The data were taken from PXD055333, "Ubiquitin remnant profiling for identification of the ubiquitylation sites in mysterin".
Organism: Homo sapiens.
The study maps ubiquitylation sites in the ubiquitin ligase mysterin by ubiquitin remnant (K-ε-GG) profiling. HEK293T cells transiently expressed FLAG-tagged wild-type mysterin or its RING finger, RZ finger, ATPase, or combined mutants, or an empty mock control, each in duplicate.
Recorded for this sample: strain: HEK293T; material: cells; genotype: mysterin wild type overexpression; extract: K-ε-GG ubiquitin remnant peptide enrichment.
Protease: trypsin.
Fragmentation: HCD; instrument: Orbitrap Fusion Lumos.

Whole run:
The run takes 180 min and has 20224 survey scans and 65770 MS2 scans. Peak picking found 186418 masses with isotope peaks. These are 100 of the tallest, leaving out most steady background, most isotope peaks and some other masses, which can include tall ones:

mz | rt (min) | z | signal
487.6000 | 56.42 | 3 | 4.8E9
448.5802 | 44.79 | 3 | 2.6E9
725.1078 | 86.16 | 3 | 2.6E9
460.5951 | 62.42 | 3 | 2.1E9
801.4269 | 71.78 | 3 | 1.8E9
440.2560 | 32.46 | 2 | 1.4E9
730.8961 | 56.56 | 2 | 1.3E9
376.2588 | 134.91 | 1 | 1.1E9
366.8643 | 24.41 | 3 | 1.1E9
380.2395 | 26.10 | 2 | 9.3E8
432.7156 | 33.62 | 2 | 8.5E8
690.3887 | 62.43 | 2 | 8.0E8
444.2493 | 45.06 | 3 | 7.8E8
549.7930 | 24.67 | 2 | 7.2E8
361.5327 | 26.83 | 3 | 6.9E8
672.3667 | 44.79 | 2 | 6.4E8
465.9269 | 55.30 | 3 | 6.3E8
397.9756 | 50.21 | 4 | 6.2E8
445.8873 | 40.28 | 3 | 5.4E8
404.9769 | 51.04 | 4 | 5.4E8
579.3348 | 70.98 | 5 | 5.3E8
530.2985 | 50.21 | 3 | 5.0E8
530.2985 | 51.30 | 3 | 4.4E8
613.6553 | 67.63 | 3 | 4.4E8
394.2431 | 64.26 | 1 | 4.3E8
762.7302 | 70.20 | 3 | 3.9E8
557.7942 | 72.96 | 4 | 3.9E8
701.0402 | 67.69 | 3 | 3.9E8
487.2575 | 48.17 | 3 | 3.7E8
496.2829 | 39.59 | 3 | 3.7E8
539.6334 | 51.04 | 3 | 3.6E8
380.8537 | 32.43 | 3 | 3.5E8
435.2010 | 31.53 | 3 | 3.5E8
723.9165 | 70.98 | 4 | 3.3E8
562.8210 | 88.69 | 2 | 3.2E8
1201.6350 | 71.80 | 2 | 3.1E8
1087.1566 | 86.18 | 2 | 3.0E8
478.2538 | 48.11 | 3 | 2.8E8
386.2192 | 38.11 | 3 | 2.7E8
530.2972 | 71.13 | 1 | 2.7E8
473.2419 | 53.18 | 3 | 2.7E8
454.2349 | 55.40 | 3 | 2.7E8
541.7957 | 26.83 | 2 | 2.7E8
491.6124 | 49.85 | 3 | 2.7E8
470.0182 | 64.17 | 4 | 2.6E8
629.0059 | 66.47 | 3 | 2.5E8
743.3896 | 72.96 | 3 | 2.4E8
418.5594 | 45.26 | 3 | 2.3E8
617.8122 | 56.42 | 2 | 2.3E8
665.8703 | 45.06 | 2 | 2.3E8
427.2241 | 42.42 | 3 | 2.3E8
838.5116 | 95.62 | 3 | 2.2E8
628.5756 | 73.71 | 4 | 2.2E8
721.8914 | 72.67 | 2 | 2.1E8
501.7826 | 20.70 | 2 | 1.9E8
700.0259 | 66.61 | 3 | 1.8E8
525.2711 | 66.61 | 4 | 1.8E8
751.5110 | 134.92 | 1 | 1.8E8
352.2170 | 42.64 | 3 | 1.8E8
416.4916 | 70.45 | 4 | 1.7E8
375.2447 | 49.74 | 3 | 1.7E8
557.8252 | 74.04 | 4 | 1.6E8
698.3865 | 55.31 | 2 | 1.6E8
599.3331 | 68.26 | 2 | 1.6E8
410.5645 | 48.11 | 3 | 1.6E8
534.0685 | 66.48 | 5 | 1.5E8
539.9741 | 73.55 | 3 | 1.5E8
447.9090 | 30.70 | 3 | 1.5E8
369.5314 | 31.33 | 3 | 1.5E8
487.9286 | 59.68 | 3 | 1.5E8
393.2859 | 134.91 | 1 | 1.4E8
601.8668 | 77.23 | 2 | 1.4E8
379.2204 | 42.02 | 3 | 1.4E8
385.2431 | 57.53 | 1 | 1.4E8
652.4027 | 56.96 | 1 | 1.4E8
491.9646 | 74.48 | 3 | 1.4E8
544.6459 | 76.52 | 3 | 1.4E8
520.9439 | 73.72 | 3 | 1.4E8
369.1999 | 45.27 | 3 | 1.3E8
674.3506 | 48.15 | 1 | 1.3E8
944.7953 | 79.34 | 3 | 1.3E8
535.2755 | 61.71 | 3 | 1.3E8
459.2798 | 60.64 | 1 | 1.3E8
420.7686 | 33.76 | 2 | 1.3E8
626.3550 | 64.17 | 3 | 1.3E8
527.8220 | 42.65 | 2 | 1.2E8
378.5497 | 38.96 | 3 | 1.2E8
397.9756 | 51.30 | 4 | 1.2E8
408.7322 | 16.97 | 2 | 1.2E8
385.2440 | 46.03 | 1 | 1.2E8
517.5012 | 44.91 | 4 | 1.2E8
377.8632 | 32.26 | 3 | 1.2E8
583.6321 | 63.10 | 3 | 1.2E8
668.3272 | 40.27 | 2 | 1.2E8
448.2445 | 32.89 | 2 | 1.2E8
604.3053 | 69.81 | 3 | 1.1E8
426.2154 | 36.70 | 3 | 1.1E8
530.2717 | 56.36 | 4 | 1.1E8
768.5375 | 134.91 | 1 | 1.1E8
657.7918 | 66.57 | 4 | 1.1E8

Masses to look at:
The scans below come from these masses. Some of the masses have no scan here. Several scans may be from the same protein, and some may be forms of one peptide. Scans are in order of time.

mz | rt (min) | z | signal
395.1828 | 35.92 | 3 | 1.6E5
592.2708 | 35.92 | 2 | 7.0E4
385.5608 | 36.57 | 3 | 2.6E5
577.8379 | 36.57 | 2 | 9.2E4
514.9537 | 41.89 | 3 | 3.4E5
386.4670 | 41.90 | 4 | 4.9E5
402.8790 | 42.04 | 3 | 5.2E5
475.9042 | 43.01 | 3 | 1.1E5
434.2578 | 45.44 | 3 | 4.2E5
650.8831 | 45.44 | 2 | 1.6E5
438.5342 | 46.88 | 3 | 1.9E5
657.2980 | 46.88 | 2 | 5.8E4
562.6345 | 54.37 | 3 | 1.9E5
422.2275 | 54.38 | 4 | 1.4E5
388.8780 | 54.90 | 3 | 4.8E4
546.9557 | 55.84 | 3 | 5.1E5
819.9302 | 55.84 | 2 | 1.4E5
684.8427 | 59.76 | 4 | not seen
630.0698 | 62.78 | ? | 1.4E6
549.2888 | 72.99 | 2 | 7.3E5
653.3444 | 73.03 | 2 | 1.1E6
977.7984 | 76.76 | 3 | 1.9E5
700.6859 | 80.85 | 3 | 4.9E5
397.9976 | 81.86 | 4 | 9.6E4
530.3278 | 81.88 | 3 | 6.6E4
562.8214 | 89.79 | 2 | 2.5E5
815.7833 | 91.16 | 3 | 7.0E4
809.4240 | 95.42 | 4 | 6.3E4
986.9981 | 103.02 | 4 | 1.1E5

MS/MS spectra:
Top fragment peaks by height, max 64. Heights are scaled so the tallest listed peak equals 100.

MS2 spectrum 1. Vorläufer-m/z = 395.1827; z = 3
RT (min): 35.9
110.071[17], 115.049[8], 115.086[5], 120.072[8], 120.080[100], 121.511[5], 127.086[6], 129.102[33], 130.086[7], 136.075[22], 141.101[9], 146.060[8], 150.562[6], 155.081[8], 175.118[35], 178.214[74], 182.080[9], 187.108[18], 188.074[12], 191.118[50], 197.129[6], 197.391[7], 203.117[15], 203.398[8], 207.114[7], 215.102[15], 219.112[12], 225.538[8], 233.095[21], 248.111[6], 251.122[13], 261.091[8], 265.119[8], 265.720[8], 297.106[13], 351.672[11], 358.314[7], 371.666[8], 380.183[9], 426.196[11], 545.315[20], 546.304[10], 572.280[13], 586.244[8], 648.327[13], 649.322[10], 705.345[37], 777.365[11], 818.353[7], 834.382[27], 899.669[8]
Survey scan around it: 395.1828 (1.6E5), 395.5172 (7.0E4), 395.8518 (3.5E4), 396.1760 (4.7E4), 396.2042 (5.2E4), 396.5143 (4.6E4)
Assignment: AFMEC[Carbamidomethyl]QK[GG]R
Estimated confidence: 0.98
Not ruled out: n/a
Fragment matches: 120.08 imm(F); 175.12 y1; 191.12 a2; 219.11 b2; 545.32 y3; 705.35 y4; 834.38 y5

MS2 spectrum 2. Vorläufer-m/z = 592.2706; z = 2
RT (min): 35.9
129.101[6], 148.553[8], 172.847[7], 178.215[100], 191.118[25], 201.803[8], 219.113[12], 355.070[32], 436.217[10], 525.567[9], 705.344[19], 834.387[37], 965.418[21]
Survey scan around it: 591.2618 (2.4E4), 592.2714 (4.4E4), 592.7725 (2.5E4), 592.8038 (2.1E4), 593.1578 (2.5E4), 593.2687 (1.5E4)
Same neutral mass as scan 1, in a different charge state and at about the same time. Recurring here: that scan's b2, y4 and y5.
Assignment: AFMEC[Carbamidomethyl]QK[GG]R
Estimated confidence: 0.90
Not ruled out: n/a
Fragment matches: 191.12 a2; 219.11 b2; 705.34 y4; 834.39 y5; 965.42 y6

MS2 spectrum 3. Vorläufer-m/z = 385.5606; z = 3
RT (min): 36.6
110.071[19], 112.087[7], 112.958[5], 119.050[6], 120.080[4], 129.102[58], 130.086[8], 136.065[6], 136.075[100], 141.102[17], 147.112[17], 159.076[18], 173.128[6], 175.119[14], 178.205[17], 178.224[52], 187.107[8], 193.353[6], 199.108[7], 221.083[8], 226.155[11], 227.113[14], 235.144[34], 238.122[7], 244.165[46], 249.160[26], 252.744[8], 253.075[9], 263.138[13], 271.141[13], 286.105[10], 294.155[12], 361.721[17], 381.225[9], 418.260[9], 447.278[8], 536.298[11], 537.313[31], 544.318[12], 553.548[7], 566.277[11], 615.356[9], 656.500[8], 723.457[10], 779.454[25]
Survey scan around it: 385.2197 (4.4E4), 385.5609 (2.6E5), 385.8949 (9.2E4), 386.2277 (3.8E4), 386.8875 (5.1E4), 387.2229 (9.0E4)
Assignment: VYLK[GG]GVHPK
Estimated confidence: 0.99
Not ruled out: n/a
Fragment matches: 110.07 imm(H); 129.10 y1-H2O; 130.09 y1-NH3; 136.08 imm(Y); 147.11 y1; 226.16 y2-H2O; 235.14 a2; 244.17 y2; 263.14 b2; 294.16 GVH internal; 381.23 y3; 537.31 y5; 779.45 y6

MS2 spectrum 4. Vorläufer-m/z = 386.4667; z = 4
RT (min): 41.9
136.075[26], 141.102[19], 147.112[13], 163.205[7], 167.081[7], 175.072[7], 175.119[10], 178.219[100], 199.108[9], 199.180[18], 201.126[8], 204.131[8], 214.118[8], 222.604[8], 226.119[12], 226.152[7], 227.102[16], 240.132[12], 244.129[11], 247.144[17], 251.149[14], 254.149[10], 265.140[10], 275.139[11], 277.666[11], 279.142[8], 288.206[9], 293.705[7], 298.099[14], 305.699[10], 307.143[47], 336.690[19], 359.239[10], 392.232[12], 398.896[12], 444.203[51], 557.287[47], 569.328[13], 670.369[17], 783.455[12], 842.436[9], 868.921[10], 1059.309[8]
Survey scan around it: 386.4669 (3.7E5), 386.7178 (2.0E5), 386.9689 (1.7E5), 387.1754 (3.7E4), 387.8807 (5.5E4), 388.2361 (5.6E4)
Assignment: K[GG]YPEKLIIHC[Carbamidomethyl]K
Estimated confidence: 0.95
Not ruled out: n/a
Fragment matches: 136.08 imm(Y); 147.11 y1; 222.60 y3++; 279.14 y4++; 307.14 y2; 392.23 y6++; 444.20 y3; 557.29 y4; 569.33 y9++; 670.37 y5; 783.46 y6

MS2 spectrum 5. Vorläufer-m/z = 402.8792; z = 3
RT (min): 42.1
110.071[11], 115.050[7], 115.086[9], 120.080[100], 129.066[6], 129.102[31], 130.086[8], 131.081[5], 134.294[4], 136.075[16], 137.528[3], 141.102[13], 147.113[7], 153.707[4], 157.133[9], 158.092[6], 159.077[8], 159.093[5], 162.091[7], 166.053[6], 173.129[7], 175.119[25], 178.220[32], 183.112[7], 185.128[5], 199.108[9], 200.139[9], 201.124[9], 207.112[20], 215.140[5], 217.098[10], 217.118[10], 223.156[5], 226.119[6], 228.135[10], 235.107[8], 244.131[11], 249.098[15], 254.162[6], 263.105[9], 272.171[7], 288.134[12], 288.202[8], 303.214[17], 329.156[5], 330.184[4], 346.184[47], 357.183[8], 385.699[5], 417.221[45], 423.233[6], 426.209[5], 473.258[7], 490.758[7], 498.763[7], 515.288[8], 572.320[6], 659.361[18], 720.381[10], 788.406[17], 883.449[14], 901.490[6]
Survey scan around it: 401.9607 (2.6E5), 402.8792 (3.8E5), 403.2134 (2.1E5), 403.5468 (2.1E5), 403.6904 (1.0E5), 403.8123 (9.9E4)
Assignment: FSALEK[GG]AGGGR
Estimated confidence: 0.99
Not ruled out: n/a
Fragment matches: 115.05 GG internal; 120.08 imm(F); 129.07 AG internal; 131.08 SA-CO internal; 157.13 AL-CO internal; 158.09 y1-NH3; 159.08 SA internal; 175.12 y1; 185.13 AL internal; 207.11 a2; 217.10 b2-H2O; 235.11 b2; 288.13 b3-H2O; 329.16 y4-NH3; 330.18 y6++; 346.18 y4; 385.70 y7-H2O++; 417.22 y5; 659.36 y6; 788.41 y7; 901.49 y8

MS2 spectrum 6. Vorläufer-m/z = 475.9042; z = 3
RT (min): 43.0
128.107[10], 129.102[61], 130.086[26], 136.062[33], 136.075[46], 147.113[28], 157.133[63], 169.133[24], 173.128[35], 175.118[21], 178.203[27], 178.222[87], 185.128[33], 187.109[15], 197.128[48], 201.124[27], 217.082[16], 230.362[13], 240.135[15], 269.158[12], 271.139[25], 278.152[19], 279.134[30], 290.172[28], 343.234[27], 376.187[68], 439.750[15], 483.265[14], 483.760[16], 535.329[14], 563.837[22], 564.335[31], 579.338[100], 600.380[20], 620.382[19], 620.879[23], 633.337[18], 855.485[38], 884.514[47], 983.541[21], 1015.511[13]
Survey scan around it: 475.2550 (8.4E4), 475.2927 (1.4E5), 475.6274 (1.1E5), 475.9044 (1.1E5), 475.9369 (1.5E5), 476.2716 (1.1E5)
Assignment: no peptide assigned

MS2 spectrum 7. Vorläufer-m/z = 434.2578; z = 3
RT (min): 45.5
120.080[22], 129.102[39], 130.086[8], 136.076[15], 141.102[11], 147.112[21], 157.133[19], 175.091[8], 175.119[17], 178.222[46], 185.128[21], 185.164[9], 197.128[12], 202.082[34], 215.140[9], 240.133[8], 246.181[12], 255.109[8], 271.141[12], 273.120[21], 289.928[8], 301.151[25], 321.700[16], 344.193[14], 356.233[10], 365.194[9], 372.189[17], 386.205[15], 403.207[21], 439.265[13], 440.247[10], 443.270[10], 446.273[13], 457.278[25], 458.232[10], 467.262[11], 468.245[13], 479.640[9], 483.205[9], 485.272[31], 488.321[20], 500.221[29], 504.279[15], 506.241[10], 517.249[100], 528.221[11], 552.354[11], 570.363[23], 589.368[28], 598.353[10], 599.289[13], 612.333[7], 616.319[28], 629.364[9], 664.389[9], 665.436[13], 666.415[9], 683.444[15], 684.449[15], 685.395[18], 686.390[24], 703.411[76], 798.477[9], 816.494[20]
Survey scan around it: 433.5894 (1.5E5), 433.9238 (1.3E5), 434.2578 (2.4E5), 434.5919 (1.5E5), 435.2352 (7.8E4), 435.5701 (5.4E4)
Assignment: IASNVLNTK[GG]VK
Estimated confidence: 0.99
Not ruled out: n/a
Fragment matches: 129.10 y1-H2O; 130.09 y1-NH3; 147.11 y1; 157.13 a2; 185.13 b2; 246.18 y2; 255.11 ASN-H2O internal; 273.12 ASN internal; 301.15 SNV internal; 372.19 ASNV internal; 386.21 b4; 457.28 a5; 467.26 b5-H2O; 468.25 b5-NH3; 485.27 b5; 488.32 y3; 570.36 a6; 589.37 y4; 598.35 b6; 685.40 y5-H2O; 686.39 y5-NH3; 703.41 y5; 798.48 y6-H2O; 816.49 y6

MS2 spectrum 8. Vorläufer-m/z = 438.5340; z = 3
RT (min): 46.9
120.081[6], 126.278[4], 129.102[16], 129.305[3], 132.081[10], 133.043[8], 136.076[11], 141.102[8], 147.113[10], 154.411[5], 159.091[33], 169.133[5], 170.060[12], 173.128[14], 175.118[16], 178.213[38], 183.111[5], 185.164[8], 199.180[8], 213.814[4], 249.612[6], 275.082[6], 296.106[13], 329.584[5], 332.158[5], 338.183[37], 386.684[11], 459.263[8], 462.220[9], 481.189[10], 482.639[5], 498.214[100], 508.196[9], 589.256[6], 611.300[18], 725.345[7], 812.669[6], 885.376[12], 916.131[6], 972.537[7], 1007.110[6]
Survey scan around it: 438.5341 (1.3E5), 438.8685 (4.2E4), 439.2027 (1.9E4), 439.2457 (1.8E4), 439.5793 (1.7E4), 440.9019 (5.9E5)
Assignment: WK[GG]C[Carbamidomethyl]NLC[Carbamidomethyl]YR
Estimated confidence: 0.99
Not ruled out: n/a
Fragment matches: 133.04 imm(C(cam)); 136.08 imm(Y); 159.09 imm(W); 175.12 y1; 249.61 y3++; 275.08 C[Carbamidomethyl]N internal; 338.18 y2; 481.19 y3-NH3; 498.21 y3; 589.26 b3; 611.30 y4; 725.35 y5; 885.38 y6

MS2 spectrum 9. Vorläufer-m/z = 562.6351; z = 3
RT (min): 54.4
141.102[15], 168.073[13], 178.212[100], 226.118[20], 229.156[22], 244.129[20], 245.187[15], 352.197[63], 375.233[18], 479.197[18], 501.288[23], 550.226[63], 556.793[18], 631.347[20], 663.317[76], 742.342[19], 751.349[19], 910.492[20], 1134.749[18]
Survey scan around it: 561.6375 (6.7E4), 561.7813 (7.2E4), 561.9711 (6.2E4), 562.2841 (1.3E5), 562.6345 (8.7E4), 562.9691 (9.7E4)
Assignment: DKPLK[GG]DVIIADC[Carbamidomethyl]GK
Estimated confidence: 0.85
Not ruled out: n/a
Fragment matches: 226.12 b2-H2O; 244.13 b2; 479.20 y4; 550.23 y5; 663.32 y6; 910.49 b7

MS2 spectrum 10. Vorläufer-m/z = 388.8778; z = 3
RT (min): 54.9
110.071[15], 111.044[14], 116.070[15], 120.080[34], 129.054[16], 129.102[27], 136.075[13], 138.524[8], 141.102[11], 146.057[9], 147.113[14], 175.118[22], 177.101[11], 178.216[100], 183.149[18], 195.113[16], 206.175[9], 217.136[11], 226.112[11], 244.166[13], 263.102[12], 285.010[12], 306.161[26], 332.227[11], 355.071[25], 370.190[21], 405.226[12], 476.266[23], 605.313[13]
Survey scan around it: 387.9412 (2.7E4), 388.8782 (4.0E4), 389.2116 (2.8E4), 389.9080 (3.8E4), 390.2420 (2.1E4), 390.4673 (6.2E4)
Assignment: K[GG]IGFEAVMR
Estimated confidence: 0.90
Not ruled out: n/a
Fragment matches: 120.08 imm(F); 175.12 y1; 306.16 y2; 405.23 y3; 476.27 y4; 605.31 y5

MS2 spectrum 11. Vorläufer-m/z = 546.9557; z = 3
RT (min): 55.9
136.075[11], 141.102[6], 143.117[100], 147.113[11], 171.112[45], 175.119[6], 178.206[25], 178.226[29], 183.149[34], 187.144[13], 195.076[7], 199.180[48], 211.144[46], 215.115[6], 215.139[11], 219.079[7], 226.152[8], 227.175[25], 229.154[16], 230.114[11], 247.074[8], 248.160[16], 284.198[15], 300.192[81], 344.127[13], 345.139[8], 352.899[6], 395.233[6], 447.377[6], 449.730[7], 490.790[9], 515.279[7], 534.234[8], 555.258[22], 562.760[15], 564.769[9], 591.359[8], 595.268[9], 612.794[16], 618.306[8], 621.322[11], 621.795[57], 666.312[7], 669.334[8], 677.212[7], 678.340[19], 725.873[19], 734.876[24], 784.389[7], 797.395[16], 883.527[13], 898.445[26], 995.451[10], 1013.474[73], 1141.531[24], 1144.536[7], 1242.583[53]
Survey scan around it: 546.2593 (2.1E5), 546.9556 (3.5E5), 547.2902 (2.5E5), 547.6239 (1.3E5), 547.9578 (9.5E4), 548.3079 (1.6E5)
Assignment: AVLLTQDTK[GG]C[Carbamidomethyl]FTK
Estimated confidence: 0.99
Not ruled out: n/a
Fragment matches: 143.12 a2; 147.11 y1; 171.11 b2; 187.14 LT-CO internal; 199.18 LL-CO internal; 215.14 LT internal; 227.18 LL internal; 230.11 TQ internal; 248.16 y2; 284.20 b3; 345.14 TQD internal; 395.23 y3; 449.73 y6++; 555.26 y4; 562.76 y8-NH3++; 612.79 y9-H2O++; 621.80 y9++; 669.33 y10-H2O++; 678.34 y10++; 725.87 y11-H2O++; 734.88 y11++; 797.40 y5; 898.45 y6; 995.45 y7-H2O; 1013.47 y7; 1141.53 y8; 1242.58 y9

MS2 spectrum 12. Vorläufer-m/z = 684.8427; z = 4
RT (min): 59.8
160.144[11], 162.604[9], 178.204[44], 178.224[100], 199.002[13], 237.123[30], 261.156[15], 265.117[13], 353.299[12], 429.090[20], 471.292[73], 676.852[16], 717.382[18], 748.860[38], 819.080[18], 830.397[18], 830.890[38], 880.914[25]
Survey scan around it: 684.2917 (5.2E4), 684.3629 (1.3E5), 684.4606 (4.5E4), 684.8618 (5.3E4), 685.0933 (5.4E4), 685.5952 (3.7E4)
Assignment: TYPK[GG]GYKPPDEGPSEYQTIPLNK
Estimated confidence: 0.35
Not ruled out: TYPKGYK[GG]PPDEGPSEYQTIPLNK (0.20)
Localization is not certain.
Fragment matches (top candidate): 237.12 a2; 261.16 y2; 265.12 b2; 471.29 y4; 880.91 b15++

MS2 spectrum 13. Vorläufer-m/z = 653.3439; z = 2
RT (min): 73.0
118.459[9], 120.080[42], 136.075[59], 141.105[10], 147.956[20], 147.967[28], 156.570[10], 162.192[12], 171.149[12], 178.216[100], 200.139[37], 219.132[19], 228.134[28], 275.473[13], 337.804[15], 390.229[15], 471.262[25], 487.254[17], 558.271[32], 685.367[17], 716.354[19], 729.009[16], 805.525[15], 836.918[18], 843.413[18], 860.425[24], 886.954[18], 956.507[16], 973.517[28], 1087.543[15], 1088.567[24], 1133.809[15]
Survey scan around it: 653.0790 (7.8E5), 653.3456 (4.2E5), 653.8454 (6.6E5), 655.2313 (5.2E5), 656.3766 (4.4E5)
Assignment: DK[GG]LFNQINIS
Estimated confidence: 0.90
Not ruled out: n/a
Fragment matches: 120.08 imm(F); 219.13 y2; 471.26 b3; 487.25 b7++; 843.41 b6-NH3; 860.43 b6; 973.52 b7; 1087.54 b8

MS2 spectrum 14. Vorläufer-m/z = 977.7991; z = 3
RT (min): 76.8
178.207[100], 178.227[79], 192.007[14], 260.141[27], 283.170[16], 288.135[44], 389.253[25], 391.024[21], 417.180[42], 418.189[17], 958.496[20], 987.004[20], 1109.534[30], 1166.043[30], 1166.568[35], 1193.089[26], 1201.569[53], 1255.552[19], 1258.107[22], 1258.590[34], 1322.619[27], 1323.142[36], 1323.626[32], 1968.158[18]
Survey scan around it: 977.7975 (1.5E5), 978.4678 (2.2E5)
Assignment: TWELANNMQEAQSIDEIYKYDK[GG]K
Estimated confidence: 0.80
Not ruled out: n/a
Fragment matches: 260.14 a2; 288.14 b2; 389.25 y2; 417.18 b3; 958.50 y6; 1166.04 y18++; 1201.57 y19++; 1258.11 y20++; 1322.62 y21++

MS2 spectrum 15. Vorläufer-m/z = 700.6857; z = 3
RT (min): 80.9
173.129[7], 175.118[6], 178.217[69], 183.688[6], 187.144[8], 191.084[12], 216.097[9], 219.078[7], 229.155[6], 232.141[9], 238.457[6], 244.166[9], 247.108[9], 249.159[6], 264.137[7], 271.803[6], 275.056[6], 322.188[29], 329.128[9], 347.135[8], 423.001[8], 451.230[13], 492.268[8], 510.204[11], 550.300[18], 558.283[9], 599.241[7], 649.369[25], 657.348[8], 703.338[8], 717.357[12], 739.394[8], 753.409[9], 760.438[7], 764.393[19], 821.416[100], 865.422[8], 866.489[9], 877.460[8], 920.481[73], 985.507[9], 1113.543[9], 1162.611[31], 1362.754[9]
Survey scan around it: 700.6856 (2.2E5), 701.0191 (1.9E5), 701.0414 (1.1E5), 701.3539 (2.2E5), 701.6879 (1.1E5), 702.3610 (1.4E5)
Assignment: MSQYLDSLK[GG]VGDVVEFR
Estimated confidence: 0.99
Not ruled out: n/a
Fragment matches: 175.12 y1; 191.08 a2; 216.10 SQ internal; 219.08 b2; 322.19 y2; 329.13 b3-H2O; 347.14 b3; 451.23 y3; 510.20 b4; 550.30 y4; 649.37 y5; 739.39 y12++; 764.39 y6; 821.42 y7; 877.46 y14++; 920.48 y8; 1162.61 y9; 1362.75 y11

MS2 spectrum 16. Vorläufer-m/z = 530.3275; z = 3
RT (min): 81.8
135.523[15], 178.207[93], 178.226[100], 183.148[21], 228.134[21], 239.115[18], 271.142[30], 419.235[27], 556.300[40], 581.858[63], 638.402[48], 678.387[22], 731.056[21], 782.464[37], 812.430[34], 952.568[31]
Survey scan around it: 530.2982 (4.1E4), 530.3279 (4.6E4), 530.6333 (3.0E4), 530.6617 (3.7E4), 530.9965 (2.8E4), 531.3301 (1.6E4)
Assignment: AK[GG]LPLGLLLHPFR
Estimated confidence: 0.99
Not ruled out: n/a
Fragment matches: 419.24 y3; 556.30 y4; 581.86 y10++; 638.40 y11++; 782.46 y6; 952.57 y8

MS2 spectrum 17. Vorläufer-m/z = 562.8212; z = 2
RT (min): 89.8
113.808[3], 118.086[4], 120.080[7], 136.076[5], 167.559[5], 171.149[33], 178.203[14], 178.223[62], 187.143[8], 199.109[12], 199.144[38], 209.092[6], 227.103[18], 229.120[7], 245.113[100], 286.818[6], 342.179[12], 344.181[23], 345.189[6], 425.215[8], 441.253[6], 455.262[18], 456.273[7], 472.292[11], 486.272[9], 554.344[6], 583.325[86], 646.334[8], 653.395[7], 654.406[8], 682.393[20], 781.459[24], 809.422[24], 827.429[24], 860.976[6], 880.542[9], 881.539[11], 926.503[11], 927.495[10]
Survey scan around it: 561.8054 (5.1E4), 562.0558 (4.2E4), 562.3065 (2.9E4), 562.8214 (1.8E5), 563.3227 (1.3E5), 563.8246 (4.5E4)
Assignment: unknown

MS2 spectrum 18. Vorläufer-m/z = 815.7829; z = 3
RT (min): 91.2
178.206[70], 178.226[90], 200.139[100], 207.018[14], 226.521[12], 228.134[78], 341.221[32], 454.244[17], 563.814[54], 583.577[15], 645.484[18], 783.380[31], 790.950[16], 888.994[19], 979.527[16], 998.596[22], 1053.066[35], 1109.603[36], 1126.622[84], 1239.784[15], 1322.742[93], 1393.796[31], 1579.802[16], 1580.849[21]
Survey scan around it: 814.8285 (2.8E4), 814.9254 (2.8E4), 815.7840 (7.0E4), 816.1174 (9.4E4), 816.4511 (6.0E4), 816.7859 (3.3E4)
Assignment: NILPMTPVWAPVPNLNADLK[GG]K
Estimated confidence: 0.75
Not ruled out: NILPMTPVWAPVPNLNADLKK[GG] (0.15)
Localization is not certain.
Fragment matches (top candidate): 200.14 a2; 228.13 b2; 341.22 b3; 454.24 PVWA internal; 563.81 y9++; 1053.07 y18++; 1109.60 y19++; 1126.62 y9; 1322.74 y11

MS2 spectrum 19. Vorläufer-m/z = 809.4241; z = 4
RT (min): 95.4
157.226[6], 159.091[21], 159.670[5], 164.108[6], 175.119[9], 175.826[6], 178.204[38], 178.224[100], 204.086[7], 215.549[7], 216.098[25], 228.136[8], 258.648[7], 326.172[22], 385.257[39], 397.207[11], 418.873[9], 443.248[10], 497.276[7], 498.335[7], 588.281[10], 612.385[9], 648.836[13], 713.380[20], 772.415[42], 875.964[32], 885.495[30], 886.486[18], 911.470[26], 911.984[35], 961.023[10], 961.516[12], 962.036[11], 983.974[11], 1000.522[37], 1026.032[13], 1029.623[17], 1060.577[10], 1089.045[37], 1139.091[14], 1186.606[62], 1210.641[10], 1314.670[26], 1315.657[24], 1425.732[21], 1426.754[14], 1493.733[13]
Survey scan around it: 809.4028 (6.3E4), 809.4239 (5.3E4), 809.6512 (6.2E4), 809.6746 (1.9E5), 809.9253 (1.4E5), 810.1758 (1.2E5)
Assignment: SQIK[GG]EGKPSWGLPIDAVQWDIC[Carbamidomethyl]NLPLR
Estimated confidence: 0.60
Not ruled out: SQIKEGK[GG]PSWGLPIDAVQWDIC[Carbamidomethyl]NLPLR (0.40)
Localization is not certain.
Fragment matches (top candidate): 159.09 imm(W); 175.12 y1; 216.10 b2; 228.14 VQ internal; 326.17 PID internal; 385.26 y3; 397.21 PIDA internal; 443.25 b7++; 498.34 y4; 612.39 y5; 648.84 y10-H2O++; 713.38 b12++; 772.42 y6; 875.96 b15++; 885.50 b7; 911.47 b16++; 961.02 b17++; 1000.52 y8; 1186.61 y9; 1314.67 y10; 1425.73 b12

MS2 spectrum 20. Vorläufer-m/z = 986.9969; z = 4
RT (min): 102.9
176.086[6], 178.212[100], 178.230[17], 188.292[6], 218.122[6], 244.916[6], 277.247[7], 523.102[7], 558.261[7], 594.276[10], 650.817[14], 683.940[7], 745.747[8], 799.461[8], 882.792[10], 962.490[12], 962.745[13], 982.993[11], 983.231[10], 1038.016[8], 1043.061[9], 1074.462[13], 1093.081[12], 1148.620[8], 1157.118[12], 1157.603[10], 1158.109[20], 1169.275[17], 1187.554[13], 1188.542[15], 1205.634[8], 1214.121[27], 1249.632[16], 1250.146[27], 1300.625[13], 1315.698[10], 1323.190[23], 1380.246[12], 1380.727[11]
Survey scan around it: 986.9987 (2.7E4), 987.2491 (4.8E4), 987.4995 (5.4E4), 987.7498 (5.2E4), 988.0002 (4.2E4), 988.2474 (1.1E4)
Assignment: VPEDPTQC[Carbamidomethyl]FLLFANQTEK[GG]DIILREDLEELQAR
Estimated confidence: 0.90
Not ruled out: n/a
Fragment matches: 799.46 y13++; 1074.46 b9; 1093.08 y17++; 1148.62 y18-NH3++; 1157.12 y18++; 1187.55 b10; 1205.63 y19-NH3++; 1214.12 y19++; 1249.63 y20++; 1300.63 b11; 1323.19 y21++

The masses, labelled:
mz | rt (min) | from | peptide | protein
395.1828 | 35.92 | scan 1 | AFMEC[Carbamidomethyl]QK[GG]R | GTF3C1
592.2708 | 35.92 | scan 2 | AFMEC[Carbamidomethyl]QK[GG]R | GTF3C1
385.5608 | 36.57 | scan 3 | VYLK[GG]GVHPK | CYB5R1
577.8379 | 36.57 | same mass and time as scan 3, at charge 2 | VYLK[GG]GVHPK | CYB5R1
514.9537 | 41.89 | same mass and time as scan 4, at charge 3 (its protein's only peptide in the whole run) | K[GG]YPEKLIIHC[Carbamidomethyl]K | MTMR12 (rests on one peptide)
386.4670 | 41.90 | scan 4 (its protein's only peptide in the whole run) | K[GG]YPEKLIIHC[Carbamidomethyl]K | MTMR12 (rests on one peptide)
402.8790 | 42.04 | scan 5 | FSALEK[GG]AGGGR | GTF3C1
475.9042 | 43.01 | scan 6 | unknown | -
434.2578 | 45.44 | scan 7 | IASNVLNTK[GG]VK | GTF3C1
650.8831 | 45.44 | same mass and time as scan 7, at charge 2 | IASNVLNTK[GG]VK | GTF3C1
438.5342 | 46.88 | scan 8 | WK[GG]C[Carbamidomethyl]NLC[Carbamidomethyl]YR | SEC24B (or a close relative)
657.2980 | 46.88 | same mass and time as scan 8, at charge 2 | WK[GG]C[Carbamidomethyl]NLC[Carbamidomethyl]YR | SEC24B (or a close relative)
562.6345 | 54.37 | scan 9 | DKPLK[GG]DVIIADC[Carbamidomethyl]GK | PPIB
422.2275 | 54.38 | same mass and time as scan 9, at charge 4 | DKPLK[GG]DVIIADC[Carbamidomethyl]GK | PPIB
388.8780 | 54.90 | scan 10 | K[GG]IGFEAVMR | SEC24B (or a close relative)
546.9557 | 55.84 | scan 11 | AVLLTQDTK[GG]C[Carbamidomethyl]FTK | THUMPD3
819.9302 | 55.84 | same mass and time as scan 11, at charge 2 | AVLLTQDTK[GG]C[Carbamidomethyl]FTK | THUMPD3
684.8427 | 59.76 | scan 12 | TYPK[GG]GYKPPDEGPSEYQTIPLNK (only a guess) | COPS5, if the peptide is right
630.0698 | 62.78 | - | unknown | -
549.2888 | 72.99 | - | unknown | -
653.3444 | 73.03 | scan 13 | DK[GG]LFNQINIS | COPS5
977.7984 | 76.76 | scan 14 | TWELANNMQEAQSIDEIYKYDK[GG]K (uncertain) | COPS5, if the peptide is right
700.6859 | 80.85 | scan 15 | MSQYLDSLK[GG]VGDVVEFR | CYB5R1
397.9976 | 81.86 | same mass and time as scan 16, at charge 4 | AK[GG]LPLGLLLHPFR | SEC24B
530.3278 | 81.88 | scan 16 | AK[GG]LPLGLLLHPFR | SEC24B
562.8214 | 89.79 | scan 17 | unknown | -
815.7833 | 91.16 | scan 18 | NILPMTPVWAPVPNLNADLK[GG]K (site uncertain) | SEC24B
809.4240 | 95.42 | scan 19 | SQIK[GG]EGKPSWGLPIDAVQWDIC[Carbamidomethyl]NLPLR (site uncertain) | THUMPD3
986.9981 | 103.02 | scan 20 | VPEDPTQC[Carbamidomethyl]FLLFANQTEK[GG]DIILREDLEELQAR | CYB5R1

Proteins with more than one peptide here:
- Scans 1, 2, 5 and 7: 3 peptides of General transcription factor 3C polypeptide 1 (GTF3C1, Q12789). These scans cover residues 1278-1288, 1467-1474 and 1766-1776 of its 2109 residues.
- Scans 3, 15 and 20: 3 peptides of NADH-cytochrome b5 reductase 1 (CYB5R1, Q9UHQ9). These scans cover residues 116-124, 131-147 and 201-232 of its 305 residues.
- Scans 8, 10, 16 and 18: 4 peptides of Protein transport protein Sec24B (SEC24B, O95487). These scans cover residues 532-552, 577-589, 624-631 and 917-925 of its 1268 residues. 2 of the peptides could also come from a close relative.
- Scans 11 and 19: 2 peptides of tRNA (guanine(6)-N(2))-methyltransferase THUMP3 (THUMPD3, Q9BV44). These scans cover residues 370-396 and 441-453 of its 507 residues.